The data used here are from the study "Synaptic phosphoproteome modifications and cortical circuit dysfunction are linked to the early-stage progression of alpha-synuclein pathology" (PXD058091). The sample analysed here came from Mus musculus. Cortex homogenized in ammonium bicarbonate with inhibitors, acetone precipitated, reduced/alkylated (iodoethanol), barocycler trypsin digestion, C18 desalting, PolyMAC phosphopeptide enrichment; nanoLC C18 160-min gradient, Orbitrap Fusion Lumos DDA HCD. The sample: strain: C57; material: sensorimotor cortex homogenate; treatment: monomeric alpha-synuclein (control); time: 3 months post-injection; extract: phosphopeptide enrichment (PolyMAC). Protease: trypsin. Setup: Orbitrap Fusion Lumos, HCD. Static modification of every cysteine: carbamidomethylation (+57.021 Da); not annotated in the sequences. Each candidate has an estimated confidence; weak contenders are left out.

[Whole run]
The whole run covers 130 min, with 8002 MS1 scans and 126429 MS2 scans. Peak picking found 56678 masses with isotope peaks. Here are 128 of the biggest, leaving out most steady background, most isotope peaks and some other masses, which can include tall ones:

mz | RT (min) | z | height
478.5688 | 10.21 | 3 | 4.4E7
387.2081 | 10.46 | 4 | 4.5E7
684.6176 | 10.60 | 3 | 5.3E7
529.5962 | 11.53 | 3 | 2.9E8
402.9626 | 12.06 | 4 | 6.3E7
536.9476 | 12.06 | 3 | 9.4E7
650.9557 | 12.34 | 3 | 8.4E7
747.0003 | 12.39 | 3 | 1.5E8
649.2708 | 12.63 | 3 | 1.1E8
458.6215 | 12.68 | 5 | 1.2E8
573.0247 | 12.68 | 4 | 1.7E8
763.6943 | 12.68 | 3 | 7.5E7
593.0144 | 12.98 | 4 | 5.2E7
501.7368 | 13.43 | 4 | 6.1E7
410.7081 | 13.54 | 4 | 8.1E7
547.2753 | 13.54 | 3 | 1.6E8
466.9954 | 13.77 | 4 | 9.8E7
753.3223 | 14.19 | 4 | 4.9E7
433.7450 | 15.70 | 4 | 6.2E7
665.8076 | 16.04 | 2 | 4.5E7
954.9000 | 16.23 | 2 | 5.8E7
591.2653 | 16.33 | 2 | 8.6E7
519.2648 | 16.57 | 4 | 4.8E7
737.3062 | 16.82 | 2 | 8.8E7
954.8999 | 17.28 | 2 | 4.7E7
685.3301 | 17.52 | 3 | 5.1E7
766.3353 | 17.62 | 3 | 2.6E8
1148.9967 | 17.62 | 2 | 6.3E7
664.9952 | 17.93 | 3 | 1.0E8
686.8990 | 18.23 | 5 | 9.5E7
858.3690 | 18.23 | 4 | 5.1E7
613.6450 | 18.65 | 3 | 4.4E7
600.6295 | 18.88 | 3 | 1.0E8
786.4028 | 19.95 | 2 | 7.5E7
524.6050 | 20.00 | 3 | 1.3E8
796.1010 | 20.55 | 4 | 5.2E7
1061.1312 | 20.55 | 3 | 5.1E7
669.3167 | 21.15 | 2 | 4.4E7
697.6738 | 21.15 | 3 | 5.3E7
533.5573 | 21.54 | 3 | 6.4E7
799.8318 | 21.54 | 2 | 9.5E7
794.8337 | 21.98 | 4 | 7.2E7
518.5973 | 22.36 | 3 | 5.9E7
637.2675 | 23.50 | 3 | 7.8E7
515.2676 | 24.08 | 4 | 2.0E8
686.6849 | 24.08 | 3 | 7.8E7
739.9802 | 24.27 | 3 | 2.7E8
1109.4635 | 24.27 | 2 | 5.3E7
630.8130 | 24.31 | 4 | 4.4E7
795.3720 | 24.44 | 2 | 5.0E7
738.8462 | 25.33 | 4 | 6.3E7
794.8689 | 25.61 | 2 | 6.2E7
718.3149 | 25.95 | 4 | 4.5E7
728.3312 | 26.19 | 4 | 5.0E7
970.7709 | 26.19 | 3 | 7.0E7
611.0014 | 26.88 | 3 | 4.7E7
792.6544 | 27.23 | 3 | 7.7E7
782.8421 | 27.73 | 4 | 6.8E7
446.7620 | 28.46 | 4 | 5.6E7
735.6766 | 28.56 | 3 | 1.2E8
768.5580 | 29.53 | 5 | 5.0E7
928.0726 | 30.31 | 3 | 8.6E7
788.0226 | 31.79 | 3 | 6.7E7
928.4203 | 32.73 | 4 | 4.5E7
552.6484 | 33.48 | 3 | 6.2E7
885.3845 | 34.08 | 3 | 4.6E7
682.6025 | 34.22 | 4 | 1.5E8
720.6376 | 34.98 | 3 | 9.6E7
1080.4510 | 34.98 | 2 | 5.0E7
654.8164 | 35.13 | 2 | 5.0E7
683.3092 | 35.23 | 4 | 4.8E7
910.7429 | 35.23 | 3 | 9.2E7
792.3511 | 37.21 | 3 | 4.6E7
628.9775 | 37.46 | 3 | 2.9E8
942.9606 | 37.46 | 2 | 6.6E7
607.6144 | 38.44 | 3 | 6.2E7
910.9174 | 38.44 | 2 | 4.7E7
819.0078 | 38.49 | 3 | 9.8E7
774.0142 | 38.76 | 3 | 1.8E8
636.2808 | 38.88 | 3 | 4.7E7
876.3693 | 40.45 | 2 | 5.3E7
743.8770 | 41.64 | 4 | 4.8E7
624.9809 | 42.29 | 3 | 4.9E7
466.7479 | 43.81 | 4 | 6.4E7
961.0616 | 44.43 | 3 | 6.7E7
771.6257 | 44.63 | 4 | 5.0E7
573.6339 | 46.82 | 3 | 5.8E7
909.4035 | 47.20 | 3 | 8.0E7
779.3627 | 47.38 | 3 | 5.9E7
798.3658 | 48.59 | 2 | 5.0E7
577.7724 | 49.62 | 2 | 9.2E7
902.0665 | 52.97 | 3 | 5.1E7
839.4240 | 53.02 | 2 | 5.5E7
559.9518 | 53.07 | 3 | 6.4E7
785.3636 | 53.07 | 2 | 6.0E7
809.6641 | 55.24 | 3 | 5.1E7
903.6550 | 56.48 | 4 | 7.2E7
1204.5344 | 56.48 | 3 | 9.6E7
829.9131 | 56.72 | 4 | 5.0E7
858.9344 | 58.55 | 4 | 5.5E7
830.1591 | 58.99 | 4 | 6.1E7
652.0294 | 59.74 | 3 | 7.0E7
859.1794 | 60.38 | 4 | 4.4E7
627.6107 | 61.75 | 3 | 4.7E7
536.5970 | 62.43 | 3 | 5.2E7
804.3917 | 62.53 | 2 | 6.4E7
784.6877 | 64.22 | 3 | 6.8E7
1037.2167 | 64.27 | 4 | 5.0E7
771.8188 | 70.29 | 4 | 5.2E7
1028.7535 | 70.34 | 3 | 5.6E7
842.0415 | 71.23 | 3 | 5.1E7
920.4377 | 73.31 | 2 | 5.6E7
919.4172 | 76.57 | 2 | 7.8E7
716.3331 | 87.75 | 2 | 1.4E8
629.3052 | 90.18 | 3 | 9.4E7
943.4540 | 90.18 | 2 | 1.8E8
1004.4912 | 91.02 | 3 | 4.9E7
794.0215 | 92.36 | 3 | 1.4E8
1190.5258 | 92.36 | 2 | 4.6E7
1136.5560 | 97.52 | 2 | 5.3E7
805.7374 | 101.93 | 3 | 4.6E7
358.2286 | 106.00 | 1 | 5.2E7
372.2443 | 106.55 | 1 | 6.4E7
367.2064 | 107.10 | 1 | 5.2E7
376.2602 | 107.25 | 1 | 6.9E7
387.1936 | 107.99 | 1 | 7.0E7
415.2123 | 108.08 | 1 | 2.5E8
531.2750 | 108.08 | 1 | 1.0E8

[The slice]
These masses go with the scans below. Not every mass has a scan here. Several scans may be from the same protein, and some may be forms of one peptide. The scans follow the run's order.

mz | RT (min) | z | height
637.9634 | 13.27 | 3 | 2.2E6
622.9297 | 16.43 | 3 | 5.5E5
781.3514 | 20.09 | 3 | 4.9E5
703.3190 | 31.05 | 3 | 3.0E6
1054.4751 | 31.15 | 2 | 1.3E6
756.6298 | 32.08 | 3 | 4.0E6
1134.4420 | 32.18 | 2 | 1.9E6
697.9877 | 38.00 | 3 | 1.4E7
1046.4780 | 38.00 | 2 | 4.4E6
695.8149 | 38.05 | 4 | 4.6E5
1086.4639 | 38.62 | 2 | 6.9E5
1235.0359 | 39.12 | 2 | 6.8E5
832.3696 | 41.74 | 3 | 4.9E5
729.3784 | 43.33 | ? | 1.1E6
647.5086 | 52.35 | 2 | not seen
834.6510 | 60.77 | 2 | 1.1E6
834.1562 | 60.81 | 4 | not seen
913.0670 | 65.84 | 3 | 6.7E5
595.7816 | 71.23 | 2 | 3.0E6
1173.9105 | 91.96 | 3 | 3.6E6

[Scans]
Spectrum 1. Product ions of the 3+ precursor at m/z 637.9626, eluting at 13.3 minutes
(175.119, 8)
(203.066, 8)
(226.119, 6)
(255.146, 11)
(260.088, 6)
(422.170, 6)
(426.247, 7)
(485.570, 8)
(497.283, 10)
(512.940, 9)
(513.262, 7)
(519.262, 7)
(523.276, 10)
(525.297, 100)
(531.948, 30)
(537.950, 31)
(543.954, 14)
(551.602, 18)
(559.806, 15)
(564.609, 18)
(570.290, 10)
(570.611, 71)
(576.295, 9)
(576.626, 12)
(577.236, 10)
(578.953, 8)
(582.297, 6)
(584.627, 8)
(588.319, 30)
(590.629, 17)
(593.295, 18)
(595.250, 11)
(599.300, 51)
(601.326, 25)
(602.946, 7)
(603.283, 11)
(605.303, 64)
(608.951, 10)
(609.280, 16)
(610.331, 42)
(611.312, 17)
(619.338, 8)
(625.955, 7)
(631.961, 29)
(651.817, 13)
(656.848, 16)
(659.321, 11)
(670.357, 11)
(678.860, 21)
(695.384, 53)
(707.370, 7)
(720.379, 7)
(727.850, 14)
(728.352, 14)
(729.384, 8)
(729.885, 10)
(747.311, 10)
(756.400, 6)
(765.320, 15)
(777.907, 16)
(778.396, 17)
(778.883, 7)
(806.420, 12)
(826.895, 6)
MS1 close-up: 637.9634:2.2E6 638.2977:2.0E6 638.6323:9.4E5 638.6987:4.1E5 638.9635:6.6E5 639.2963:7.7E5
Ranking:
- SNGPTHTS(+79.97)PTRPTPQPR at M+1 | 60%
- another sequence or form | 40%
Identified fragments:
175.119,y(1)
255.146,y(2)-NH3
426.247,y(7)^2
497.283,y(4)
525.297,y(9)^2
551.602,y(14)^3
559.806,y(10)-H3PO4^2
570.611,y(15)^3
577.236,b(6)-NH3
610.331,y(11)-H3PO4^2
631.961,parent-NH3^3
659.321,y(11)^2
678.860,y(12)-H3PO4^2
695.384,y(6)
727.850,y(12)^2
728.352,y(12)^2+i
729.384,y(13)-H3PO4^2
729.885,y(13)-H3PO4^2+i
777.907,y(14)-H3PO4^2
806.420,y(15)-H3PO4^2
826.895,y(14)^2

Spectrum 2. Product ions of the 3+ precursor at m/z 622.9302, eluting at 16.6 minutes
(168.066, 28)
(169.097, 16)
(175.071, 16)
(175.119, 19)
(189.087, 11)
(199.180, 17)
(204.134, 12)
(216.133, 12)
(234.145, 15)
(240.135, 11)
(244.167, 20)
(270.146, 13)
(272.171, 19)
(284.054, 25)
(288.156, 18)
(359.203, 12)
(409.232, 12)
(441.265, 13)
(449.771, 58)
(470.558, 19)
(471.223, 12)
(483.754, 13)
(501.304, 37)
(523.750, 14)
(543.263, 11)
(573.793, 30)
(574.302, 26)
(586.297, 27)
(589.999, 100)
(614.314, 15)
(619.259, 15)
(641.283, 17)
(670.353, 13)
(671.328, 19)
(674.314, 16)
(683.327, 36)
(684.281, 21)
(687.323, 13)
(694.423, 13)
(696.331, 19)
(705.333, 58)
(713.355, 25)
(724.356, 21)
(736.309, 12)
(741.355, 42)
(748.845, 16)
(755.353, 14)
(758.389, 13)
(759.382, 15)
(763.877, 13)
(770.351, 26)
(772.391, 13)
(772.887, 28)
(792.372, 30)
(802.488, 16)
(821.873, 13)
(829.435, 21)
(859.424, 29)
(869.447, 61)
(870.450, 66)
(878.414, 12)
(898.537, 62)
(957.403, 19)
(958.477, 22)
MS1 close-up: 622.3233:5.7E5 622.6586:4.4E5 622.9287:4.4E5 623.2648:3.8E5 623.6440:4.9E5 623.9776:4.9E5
Ranking: no reliable match

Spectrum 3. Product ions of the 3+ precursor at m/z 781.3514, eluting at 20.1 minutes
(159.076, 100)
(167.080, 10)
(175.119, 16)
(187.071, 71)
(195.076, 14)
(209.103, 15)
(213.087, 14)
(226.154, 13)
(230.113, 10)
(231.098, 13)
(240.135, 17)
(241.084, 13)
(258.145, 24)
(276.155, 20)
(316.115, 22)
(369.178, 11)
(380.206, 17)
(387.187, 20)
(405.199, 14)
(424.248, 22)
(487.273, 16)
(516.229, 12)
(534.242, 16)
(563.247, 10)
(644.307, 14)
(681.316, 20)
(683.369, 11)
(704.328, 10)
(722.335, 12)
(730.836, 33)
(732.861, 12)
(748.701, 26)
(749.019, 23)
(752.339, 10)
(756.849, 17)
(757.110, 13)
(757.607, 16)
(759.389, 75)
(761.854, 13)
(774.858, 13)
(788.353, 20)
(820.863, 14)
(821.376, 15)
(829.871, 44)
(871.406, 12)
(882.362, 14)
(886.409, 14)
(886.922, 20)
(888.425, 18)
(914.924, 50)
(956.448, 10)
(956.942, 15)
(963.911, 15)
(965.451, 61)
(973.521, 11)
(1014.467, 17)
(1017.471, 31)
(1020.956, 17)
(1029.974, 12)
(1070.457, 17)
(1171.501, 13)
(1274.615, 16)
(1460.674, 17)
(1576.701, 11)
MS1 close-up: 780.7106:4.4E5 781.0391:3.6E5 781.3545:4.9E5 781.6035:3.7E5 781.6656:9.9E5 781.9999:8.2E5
Ranking:
- HADGEKEDQFNGS(+79.97)PPRPQPR | 90%
Identified fragments:
175.119,y(1)
209.103,b(2)
424.248,y(7)^2
487.273,y(9)-H3PO4^2
722.335,y(12)-NH3^2
730.836,y(12)^2
788.353,y(13)^2
882.362,b(8)
973.521,y(9)-H3PO4
1460.674,y(12)

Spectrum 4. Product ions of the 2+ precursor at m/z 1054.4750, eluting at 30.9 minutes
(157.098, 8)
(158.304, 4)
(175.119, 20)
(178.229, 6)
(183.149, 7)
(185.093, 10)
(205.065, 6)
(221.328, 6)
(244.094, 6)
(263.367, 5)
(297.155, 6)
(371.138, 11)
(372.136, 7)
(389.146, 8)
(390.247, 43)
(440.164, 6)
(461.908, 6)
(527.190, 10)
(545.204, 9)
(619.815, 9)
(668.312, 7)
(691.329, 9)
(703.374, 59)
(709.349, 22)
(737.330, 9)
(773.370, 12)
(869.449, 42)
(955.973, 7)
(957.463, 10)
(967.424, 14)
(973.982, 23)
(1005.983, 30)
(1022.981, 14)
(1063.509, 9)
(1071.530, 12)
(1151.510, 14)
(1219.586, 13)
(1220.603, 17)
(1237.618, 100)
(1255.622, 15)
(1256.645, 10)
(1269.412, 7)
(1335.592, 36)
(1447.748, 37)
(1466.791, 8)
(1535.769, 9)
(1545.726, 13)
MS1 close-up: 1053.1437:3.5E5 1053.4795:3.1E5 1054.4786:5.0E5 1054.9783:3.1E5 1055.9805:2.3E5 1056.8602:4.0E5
Ranking:
- M(+15.99)GPSSSPIPSPSPS(+79.97)PTDSKR | 90%
Identified fragments:
157.098,internal PS-CO
175.119,y(1)
185.093,internal PS
205.065,b(2)
371.138,b(4)-H2O
389.146,b(4)
390.247,y(3)
545.204,b(6)-H2O
703.374,y(6)
709.349,b(8)-CH4SO
773.370,y(14)^2
869.449,y(8)-H3PO4
967.424,y(8)
1151.510,y(10)
1237.618,y(12)-H3PO4
1335.592,y(12)
1447.748,y(14)-H3PO4
1545.726,y(14)

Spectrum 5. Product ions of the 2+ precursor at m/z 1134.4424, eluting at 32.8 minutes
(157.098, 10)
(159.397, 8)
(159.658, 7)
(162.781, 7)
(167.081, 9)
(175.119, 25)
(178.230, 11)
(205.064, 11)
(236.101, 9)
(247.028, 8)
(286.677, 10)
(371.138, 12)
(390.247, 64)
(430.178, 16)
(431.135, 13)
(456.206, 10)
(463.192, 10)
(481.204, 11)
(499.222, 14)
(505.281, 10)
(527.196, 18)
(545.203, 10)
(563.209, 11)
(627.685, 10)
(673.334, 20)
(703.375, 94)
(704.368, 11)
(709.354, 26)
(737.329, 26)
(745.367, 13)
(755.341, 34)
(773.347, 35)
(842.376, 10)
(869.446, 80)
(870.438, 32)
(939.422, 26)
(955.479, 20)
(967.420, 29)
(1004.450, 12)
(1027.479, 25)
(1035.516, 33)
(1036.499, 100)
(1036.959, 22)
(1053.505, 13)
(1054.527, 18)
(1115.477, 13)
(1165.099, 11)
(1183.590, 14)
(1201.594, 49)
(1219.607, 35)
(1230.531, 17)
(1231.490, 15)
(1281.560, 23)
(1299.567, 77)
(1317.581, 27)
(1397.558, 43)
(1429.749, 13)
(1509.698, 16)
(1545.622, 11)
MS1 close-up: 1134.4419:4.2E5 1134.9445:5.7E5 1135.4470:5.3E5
Compared with scan 4, this peptide measures about 159.93 Da heavier. The peaks in common include that scan's b(2), y(1), y(3), y(6) and y(8).
Ranking:
- M(+15.99)GPSSSPIPS(+79.97)PS(+79.97)PS(+79.97)PTDSKR | 90%
Identified fragments:
175.119,y(1)
205.064,b(2)
371.138,b(4)-H2O
390.247,y(3)
456.206,internal PSSSP
505.281,y(4)
545.203,b(6)-H2O
563.209,b(6)
703.375,y(6)
709.354,b(8)-CH4SO
755.341,b(8)-H2O
773.347,b(8)
869.446,y(8)-H3PO4
939.422,b(10)-H3PO4
967.420,y(8)
1231.490,y(10)
1397.558,y(12)-H3PO4

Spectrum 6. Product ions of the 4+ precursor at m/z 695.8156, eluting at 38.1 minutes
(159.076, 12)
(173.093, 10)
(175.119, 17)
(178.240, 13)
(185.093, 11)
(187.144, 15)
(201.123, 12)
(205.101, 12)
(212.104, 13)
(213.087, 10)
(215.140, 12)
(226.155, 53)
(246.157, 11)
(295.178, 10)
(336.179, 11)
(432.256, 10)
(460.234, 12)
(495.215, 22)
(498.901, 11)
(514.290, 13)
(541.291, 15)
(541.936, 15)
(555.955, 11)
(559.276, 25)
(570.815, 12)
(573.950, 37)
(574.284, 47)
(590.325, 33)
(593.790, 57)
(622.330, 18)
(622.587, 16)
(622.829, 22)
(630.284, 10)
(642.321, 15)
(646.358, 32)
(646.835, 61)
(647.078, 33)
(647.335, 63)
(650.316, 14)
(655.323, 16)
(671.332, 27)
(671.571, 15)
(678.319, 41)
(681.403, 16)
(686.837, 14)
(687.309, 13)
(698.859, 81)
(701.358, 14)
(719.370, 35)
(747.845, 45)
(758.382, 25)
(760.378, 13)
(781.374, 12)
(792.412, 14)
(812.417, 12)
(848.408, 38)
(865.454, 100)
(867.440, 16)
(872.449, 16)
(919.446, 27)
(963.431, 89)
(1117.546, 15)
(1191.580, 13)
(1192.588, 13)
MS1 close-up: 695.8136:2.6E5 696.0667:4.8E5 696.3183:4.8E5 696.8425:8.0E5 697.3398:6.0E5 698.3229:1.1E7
Ranking:
- TLQRS(+79.97)LS(+79.97)DPKPLS(+79.97)PTAEESAKER | 85%
- T(+79.97)LQRSLS(+79.97)DPKPLS(+79.97)PTAEESAKER | 5%
Identified fragments (top candidate):
175.119,y(1)
187.144,a(2)
215.140,b(2)
432.256,y(3)
460.234,y(8)^2
498.901,y(13)^3
559.276,y(10)^2
573.950,y(15)^3
574.284,y(15)^3+i
590.325,y(5)
593.790,y(11)-H3PO4^2
681.403,b(6)-H3PO4
698.859,y(13)-H3PO4^2
701.358,y(6)-H2O
719.370,y(6)
747.845,y(13)^2
848.408,y(7)
919.446,y(8)
963.431,b(8)-H3PO4
1117.546,y(10)

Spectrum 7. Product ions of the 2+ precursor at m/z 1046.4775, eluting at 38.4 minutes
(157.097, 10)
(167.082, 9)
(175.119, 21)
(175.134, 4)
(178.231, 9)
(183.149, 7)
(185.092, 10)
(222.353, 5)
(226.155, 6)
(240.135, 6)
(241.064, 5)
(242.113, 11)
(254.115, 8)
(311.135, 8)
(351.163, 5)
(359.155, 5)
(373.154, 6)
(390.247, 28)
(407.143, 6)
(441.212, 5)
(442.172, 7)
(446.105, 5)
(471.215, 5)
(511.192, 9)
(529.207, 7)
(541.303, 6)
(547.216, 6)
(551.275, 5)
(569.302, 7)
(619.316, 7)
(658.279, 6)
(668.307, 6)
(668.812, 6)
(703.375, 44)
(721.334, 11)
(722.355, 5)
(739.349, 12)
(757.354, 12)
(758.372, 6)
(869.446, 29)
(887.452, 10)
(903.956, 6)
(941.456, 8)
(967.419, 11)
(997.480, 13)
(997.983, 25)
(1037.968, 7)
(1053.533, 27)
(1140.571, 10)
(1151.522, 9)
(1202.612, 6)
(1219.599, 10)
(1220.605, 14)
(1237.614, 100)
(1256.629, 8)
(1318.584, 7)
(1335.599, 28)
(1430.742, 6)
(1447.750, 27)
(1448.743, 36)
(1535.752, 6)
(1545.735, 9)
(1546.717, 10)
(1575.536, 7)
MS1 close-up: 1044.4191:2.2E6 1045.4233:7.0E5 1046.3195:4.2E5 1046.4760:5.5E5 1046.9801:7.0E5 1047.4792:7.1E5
Compared with scan 4, this peptide measures about 15.99 Da lighter. The peaks in common include that scan's y(1), y(3), y(6), y(8), y(10), y(12) and y(14). Shifted by that mass: that scan's b(4) to 373.154.
Ranking:
- MGPSSSPIPSPSPS(+79.97)PTDSKR | 85%
- MGPSSSPIPSPS(+79.97)PSPTDSKR | 5%
Identified fragments (top candidate):
157.097,internal PS-CO
167.082,internal PS-H2O
175.119,y(1)
185.092,internal PS
242.113,internal GPS
359.155,internal PSSS
373.154,b(4)
390.247,y(3)
442.172,b(5)-H2O
529.207,b(6)-H2O
547.216,b(6)
619.316,y(12)-H3PO4^2
668.307,y(12)^2
668.812,y(12)^2+i
703.375,y(6)
739.349,b(8)-H2O
757.354,b(8)
869.446,y(8)-H3PO4
941.456,b(10)
967.419,y(8)
997.480,parent-H3PO4^2
997.983,parent-H3PO4^2+i
1037.968,parent-NH3^2
1053.533,y(10)-H3PO4
1140.571,y(11)-H3PO4
1151.522,y(10)
1237.614,y(12)-H3PO4
1318.584,y(12)-NH3
1335.599,y(12)
1447.750,y(14)-H3PO4
1448.743,y(14)-H3PO4+i
1545.735,y(14)

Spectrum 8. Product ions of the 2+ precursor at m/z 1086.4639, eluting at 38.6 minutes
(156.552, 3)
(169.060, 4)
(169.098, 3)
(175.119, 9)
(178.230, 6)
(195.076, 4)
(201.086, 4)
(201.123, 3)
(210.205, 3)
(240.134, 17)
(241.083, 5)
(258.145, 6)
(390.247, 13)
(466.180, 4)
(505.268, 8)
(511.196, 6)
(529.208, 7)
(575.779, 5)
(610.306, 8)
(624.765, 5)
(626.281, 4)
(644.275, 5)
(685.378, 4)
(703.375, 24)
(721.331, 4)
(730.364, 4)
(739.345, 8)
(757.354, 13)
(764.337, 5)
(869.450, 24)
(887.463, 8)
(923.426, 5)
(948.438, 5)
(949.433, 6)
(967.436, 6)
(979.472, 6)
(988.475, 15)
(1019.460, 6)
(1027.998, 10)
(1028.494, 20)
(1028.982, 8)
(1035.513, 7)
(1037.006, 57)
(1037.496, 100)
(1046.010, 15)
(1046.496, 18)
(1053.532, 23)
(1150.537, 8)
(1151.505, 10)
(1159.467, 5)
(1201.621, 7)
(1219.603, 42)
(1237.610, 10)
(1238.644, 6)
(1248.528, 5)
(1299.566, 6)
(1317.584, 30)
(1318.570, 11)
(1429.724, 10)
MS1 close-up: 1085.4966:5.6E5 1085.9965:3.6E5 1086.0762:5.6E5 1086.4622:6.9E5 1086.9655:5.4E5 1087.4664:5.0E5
Compared with scan 7, the neutral mass is about 79.97 Da heavier. Recurring here: that scan's b(8), y(1), y(3), y(6), y(8) and y(10).
Ranking:
- MGPSSSPIPS(+79.97)PSPS(+79.97)PTDSKR | 70%
- MGPSSSPIPS(+79.97)PS(+79.97)PSPTDSKR | 15%
- another sequence or form | 15%
Identified fragments (top candidate):
175.119,y(1)
390.247,y(3)
505.268,y(4)
529.208,b(6)-H2O
644.275,b(7)
703.375,y(6)
739.345,b(8)-H2O
757.354,b(8)
869.450,y(8)-H3PO4
923.426,b(10)-H3PO4
967.436,y(8)
1053.532,y(10)-H3PO4
1151.505,y(10)
1317.584,y(12)-H3PO4

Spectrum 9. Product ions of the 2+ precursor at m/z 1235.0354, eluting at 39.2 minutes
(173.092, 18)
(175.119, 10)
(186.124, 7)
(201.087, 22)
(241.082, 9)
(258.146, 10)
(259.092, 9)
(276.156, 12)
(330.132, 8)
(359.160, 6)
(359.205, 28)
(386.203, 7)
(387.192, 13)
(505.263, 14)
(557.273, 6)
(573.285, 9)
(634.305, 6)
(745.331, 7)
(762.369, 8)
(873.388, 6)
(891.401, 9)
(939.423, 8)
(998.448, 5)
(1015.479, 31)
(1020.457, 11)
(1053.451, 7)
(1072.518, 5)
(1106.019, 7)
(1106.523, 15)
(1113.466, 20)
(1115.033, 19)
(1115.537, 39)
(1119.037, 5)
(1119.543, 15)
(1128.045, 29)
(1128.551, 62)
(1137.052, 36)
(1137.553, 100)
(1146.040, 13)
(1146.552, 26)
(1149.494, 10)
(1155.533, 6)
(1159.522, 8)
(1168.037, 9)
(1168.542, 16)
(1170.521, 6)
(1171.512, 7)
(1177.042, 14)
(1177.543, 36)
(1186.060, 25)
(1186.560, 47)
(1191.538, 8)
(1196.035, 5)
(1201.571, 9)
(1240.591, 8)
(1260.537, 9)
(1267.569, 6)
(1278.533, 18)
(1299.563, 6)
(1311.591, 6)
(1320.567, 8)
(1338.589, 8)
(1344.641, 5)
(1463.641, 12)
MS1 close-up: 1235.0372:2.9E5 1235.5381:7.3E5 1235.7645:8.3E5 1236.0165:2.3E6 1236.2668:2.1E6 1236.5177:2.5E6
Ranking:
- ETRTS(+79.97)SESIVSVPASSTSGS(+79.97)PSR | 15%
- ETRTSSES(+79.97)IVSVPASSTSGS(+79.97)PSR | 10%
- ETRTSS(+79.97)ESIVSVPASSTSGS(+79.97)PSR | 10%
- ET(+79.97)RTSSESIVSVPASSTSGS(+79.97)PSR | 5%
- another sequence or form | 60%
Identified fragments (top candidate):
175.119,y(1)
359.205,y(3)
387.192,b(3)
557.273,b(5)-H3PO4
891.401,b(17)-H2O^2
1015.479,y(11)-H3PO4
1072.518,b(10)-H3PO4
1113.466,y(11)
1170.521,b(10)
1186.060,parent-H3PO4^2
1186.560,parent-H3PO4^2+i
1201.571,y(13)-H3PO4
1299.563,y(13)
1338.589,b(12)-H2O

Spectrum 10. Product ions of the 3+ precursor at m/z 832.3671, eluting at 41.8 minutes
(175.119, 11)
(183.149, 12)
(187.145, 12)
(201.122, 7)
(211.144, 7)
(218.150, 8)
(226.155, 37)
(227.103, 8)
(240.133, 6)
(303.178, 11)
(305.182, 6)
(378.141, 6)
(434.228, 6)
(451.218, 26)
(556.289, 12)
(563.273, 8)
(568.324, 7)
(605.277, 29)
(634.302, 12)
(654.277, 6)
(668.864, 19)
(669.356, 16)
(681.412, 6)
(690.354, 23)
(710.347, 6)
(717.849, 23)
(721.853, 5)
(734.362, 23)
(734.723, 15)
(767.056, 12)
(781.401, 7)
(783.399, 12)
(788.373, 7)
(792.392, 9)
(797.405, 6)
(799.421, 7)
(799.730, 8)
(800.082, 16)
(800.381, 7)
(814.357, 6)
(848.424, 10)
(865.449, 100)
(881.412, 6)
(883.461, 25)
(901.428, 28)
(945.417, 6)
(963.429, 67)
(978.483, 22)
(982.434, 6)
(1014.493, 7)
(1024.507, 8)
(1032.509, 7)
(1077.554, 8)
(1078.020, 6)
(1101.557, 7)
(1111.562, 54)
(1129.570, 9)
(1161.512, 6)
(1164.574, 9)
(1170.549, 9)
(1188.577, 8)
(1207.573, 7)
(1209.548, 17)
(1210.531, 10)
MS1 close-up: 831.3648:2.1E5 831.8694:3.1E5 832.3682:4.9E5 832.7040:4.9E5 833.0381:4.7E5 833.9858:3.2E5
Ranking:
- T(+79.97)LQRSLS(+79.97)DPKPLS(+79.97)PTAEESAK | 45%
- TLQRS(+79.97)LS(+79.97)DPKPLS(+79.97)PTAEESAK | 45%
- another sequence or form | 10%
Identified fragments (top candidate):
201.122,y(2)-NH3
218.150,y(2)
305.182,y(3)
378.141,internal PLS(+79.97)
434.228,y(4)
451.218,y(9)-H3PO4^2
556.289,y(11)-H3PO4^2
563.273,y(5)
568.324,b(5)-H3PO4
605.277,y(11)^2
634.302,y(6)
668.864,y(13)-H3PO4^2
681.412,b(6)-H3PO4
717.849,y(13)^2
901.428,y(9)-H3PO4
963.429,b(8)-H3PO4
982.434,b(17)-H3PO4^2
1014.493,y(10)-H3PO4
1111.562,y(11)-H3PO4
1188.577,b(10)-H3PO4
1209.548,y(11)

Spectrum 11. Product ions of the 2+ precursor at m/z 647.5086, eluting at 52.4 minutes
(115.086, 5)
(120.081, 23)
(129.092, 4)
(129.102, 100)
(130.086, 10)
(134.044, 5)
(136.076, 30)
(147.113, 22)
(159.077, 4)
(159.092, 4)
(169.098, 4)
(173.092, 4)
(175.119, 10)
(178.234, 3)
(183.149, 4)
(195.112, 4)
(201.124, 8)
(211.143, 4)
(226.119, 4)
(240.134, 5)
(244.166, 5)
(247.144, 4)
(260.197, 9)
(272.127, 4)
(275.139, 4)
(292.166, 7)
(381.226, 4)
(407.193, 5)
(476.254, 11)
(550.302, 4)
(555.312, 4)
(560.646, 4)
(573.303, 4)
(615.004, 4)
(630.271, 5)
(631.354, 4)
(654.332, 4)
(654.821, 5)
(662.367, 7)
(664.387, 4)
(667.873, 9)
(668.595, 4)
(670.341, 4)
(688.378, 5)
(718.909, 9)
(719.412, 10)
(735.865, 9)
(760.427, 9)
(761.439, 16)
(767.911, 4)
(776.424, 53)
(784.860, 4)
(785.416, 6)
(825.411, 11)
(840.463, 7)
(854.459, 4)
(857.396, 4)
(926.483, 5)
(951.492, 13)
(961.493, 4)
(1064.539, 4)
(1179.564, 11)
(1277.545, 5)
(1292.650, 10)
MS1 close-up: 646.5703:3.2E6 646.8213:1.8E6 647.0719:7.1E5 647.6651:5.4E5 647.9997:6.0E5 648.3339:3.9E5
Ranking: no reliable match

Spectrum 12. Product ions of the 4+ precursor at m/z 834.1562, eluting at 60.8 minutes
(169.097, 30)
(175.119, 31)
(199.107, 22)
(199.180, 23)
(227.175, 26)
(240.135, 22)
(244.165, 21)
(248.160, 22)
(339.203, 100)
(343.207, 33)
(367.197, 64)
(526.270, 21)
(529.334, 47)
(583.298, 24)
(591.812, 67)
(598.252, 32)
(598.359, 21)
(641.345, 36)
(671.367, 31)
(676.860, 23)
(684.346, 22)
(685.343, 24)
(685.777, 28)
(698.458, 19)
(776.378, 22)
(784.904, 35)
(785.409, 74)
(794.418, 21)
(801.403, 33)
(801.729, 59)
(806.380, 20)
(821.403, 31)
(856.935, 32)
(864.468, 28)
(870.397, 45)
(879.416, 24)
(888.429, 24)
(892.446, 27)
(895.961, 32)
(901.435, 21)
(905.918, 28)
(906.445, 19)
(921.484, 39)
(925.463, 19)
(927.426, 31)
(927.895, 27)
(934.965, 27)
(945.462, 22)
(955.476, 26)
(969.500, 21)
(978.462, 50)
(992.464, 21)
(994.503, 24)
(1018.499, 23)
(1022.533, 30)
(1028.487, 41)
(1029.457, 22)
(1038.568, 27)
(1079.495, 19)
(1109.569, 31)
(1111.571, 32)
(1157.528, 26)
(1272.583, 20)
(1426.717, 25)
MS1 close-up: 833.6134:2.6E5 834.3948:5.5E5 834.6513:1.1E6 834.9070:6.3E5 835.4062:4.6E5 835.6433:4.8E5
Ranking:
- KLETLLHSMEVAQNGVAKEEGTGESAGGS(+79.97)PAR | 85%
- another sequence or form | 15%
Identified fragments:
175.119,y(1)
343.207,y(3)
526.270,y(6)-H3PO4
583.298,b(10)-NH3^2
591.812,b(10)^2
641.345,b(11)^2
676.860,b(12)^2
684.346,y(8)-H3PO4
821.403,y(18)-H3PO4^2
870.397,y(18)^2
1028.487,y(12)-H3PO4
1157.528,y(13)-H3PO4

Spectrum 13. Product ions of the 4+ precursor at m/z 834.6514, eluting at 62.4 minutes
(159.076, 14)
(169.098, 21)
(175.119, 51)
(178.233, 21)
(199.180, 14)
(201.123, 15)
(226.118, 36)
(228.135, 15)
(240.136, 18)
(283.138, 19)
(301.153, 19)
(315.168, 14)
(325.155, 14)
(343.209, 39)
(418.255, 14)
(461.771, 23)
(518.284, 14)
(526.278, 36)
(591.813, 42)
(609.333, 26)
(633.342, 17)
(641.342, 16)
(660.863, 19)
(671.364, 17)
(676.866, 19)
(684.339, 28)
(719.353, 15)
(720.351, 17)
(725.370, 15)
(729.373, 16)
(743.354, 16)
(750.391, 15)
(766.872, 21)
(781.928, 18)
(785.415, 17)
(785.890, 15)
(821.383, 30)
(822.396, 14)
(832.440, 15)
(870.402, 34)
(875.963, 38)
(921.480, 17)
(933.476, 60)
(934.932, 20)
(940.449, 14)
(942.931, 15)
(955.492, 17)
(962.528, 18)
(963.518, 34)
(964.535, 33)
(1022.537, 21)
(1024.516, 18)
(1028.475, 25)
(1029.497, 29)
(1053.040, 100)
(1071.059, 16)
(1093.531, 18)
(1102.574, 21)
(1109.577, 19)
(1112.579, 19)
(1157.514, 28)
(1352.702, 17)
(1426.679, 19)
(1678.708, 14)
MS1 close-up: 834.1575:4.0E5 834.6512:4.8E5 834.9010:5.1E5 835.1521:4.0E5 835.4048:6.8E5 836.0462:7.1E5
Ranking:
- KLETLLHSMEVAQNGVAKEEGTGESAGGS(+79.97)PAR at M+2 | 90%
Identified fragments:
175.119,y(1)
228.135,internal GVA
343.209,y(3)
418.255,b(7)^2
461.771,b(8)^2
518.284,b(9)-H2O^2
526.278,y(6)-H3PO4
591.813,b(10)^2
641.342,b(11)^2
676.866,b(12)^2
684.339,y(8)-H3PO4
743.354,y(16)-H3PO4^2
870.402,y(10)-H3PO4
875.963,b(16)^2
1028.475,y(12)-H3PO4
1157.514,y(13)-H3PO4

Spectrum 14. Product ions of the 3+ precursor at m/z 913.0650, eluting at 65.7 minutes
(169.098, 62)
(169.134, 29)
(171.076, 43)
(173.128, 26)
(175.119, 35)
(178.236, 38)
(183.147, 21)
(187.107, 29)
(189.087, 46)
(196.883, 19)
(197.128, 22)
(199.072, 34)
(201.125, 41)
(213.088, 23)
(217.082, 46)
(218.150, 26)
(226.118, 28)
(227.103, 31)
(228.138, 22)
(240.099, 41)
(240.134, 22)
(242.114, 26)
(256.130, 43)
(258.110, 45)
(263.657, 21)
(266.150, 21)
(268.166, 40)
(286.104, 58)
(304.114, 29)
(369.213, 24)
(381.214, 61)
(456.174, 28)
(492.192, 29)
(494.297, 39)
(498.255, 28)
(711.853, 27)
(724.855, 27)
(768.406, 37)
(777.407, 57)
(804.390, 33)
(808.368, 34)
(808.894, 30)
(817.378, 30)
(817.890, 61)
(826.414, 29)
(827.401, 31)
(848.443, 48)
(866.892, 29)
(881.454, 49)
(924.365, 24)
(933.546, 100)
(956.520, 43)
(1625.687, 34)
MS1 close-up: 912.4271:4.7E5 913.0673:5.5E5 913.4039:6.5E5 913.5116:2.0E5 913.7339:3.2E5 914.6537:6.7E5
Ranking:
- TSSESIVSVPAS(+79.97)S(+79.97)TSGS(+79.97)PSRVIYAK | 20%
- TSSESIVSVPASS(+79.97)T(+79.97)SGS(+79.97)PSRVIYAK | 20%
- TSSESIVSVPAS(+79.97)ST(+79.97)SGS(+79.97)PSRVIYAK | 20%
- TSSESIVSVPAS(+79.97)S(+79.97)TS(+79.97)GSPSRVIYAK | 5%
- another sequence or form | 35%
Identified fragments (top candidate):
171.076,b(2)-H2O
189.087,b(2)
201.125,y(2)-NH3
218.150,y(2)
258.110,b(3)-H2O
268.166,internal VPA
286.104,internal SSE-H2O
304.114,internal SSE
381.214,y(3)
492.192,b(5)
494.297,y(4)
924.365,y(16)^2
933.546,y(8)

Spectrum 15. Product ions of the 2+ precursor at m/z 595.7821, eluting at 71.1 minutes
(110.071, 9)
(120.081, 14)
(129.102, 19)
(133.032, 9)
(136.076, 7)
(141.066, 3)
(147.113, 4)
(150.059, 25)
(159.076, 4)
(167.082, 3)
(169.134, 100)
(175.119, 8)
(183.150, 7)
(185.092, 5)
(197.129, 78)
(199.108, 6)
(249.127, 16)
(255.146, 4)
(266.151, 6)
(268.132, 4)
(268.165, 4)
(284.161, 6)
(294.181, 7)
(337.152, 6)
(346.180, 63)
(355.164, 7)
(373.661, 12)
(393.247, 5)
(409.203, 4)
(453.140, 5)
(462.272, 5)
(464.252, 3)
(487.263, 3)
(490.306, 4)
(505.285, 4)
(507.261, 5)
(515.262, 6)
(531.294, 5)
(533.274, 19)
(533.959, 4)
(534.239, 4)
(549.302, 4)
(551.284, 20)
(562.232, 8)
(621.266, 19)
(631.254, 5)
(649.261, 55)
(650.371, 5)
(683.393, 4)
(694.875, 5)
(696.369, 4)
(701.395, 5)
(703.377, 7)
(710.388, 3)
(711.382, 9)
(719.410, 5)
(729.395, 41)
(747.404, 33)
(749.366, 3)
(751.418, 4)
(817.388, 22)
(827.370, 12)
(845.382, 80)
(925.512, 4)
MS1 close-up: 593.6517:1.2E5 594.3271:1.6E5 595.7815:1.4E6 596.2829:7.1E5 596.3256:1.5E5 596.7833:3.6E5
Ranking:
- SPTS(+79.97)PVPVPVM | 70%
- SPT(+79.97)SPVPVPVM | 20%
- S(+79.97)PTSPVPVPVM | 5%
Identified fragments (top candidate):
150.059,y(1)
167.082,b(2)-H2O
185.092,b(2)
249.127,y(2)
268.132,b(3)-H2O
294.181,internal PVP
346.180,y(3)
355.164,b(4)-H3PO4
393.247,internal PVPV
453.140,b(4)
490.306,internal PVPVP
551.284,b(6)-H3PO4
562.232,internal PTS(+79.97)PV
621.266,a(6)
631.254,b(6)-H2O
649.261,b(6)
747.404,b(8)-H3PO4
817.388,a(8)
827.370,b(8)-H2O
845.382,b(8)

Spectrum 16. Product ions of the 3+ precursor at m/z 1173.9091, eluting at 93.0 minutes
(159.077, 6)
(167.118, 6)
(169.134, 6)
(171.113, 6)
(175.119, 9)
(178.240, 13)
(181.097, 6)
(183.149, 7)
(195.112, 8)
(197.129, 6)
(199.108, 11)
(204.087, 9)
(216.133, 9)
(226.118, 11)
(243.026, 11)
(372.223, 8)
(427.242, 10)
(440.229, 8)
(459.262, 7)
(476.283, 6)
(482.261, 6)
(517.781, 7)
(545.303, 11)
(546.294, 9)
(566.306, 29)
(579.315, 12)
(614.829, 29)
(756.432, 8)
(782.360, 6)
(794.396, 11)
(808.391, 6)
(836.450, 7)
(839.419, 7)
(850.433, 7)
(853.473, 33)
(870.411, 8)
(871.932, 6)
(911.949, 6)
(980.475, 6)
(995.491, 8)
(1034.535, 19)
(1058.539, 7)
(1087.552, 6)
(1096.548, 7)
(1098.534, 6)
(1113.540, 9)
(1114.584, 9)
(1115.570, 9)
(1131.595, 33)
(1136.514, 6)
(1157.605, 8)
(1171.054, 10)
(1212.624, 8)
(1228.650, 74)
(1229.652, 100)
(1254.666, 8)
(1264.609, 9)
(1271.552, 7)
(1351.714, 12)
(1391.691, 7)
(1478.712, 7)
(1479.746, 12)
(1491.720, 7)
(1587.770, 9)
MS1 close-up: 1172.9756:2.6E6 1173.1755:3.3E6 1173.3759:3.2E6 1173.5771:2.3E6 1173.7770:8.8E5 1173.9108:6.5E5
Ranking:
- ISKFS(+79.97)PIEEAKDVESDLASYPPPTVSSSLTSR at M+2 | 75%
- IS(+79.97)KFSPIEEAKDVESDLASYPPPTVSSSLTSR at M+2 | 15%
- another sequence or form | 10%
Identified fragments (top candidate):
175.119,y(1)
459.262,b(4)-NH3
476.283,b(4)
482.261,internal PPTVS
517.781,y(10)^2
545.303,b(5)-H3PO4
546.294,y(5)-NH3
566.306,y(11)^2
579.315,internal PPPTVS
614.829,y(12)^2
836.450,y(8)
1034.535,y(10)
1096.548,b(20)-H3PO4^2
1114.584,y(11)-NH3
1131.595,y(11)
1136.514,b(20)-H2O^2
1228.650,y(12)
1229.652,y(12)+i
1391.691,y(13)

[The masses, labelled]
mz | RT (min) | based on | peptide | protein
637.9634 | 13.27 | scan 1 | SNGPTHTS(+79.97)PTRPTPQPR at M+1 (uncertain) | Palmd, if the peptide is right
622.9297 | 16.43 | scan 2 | unknown | -
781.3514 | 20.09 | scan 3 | HADGEKEDQFNGS(+79.97)PPRPQPR | Virma
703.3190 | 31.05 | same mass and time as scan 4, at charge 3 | M(+15.99)GPSSSPIPSPSPS(+79.97)PTDSKR | Prkcg
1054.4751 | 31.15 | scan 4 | M(+15.99)GPSSSPIPSPSPS(+79.97)PTDSKR | Prkcg
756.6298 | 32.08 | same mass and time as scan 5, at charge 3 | M(+15.99)GPSSSPIPS(+79.97)PS(+79.97)PS(+79.97)PTDSKR | Prkcg
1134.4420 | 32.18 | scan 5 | M(+15.99)GPSSSPIPS(+79.97)PS(+79.97)PS(+79.97)PTDSKR | Prkcg
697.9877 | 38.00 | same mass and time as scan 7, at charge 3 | MGPSSSPIPSPSPS(+79.97)PTDSKR (site uncertain) | Prkcg
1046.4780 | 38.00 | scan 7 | MGPSSSPIPSPSPS(+79.97)PTDSKR (site uncertain) | Prkcg
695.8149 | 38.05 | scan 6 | TLQRS(+79.97)LS(+79.97)DPKPLS(+79.97)PTAEESAKER (site uncertain) | Bsn
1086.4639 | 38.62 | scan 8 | MGPSSSPIPS(+79.97)PSPS(+79.97)PTDSKR (site uncertain) | Prkcg
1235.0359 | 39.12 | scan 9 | ETRTS(+79.97)SESIVSVPASSTSGS(+79.97)PSR (only a guess) | Ablim2, if the peptide is right
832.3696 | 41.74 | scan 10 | T(+79.97)LQRSLS(+79.97)DPKPLS(+79.97)PTAEESAK (site uncertain) | Bsn
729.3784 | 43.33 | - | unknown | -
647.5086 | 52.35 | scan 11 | unknown | -
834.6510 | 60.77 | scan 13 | KLETLLHSMEVAQNGVAKEEGTGESAGGS(+79.97)PAR at M+2 | Snph
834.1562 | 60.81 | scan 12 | KLETLLHSMEVAQNGVAKEEGTGESAGGS(+79.97)PAR | Snph
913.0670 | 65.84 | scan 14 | TSSESIVSVPAS(+79.97)S(+79.97)TSGS(+79.97)PSRVIYAK (only a guess) | Ablim2, if the peptide is right
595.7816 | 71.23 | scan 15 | SPTS(+79.97)PVPVPVM (site uncertain) | Prkcg
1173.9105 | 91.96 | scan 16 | ISKFS(+79.97)PIEEAKDVESDLASYPPPTVSSSLTSR at M+2 (site uncertain) | Bsn

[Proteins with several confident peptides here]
- Scans 4, 5, 7, 8 and 15: 2 peptides of Protein kinase C gamma type (Prkcg, P63318). These scans cover residues 317-336 and 687-697 of its 697 residues.
- Scans 6, 10 and 16: 3 peptides of Protein bassoon (Bsn, O88737). These scans cover residues 2854-2876 and 3378-3409 of its 3942 residues.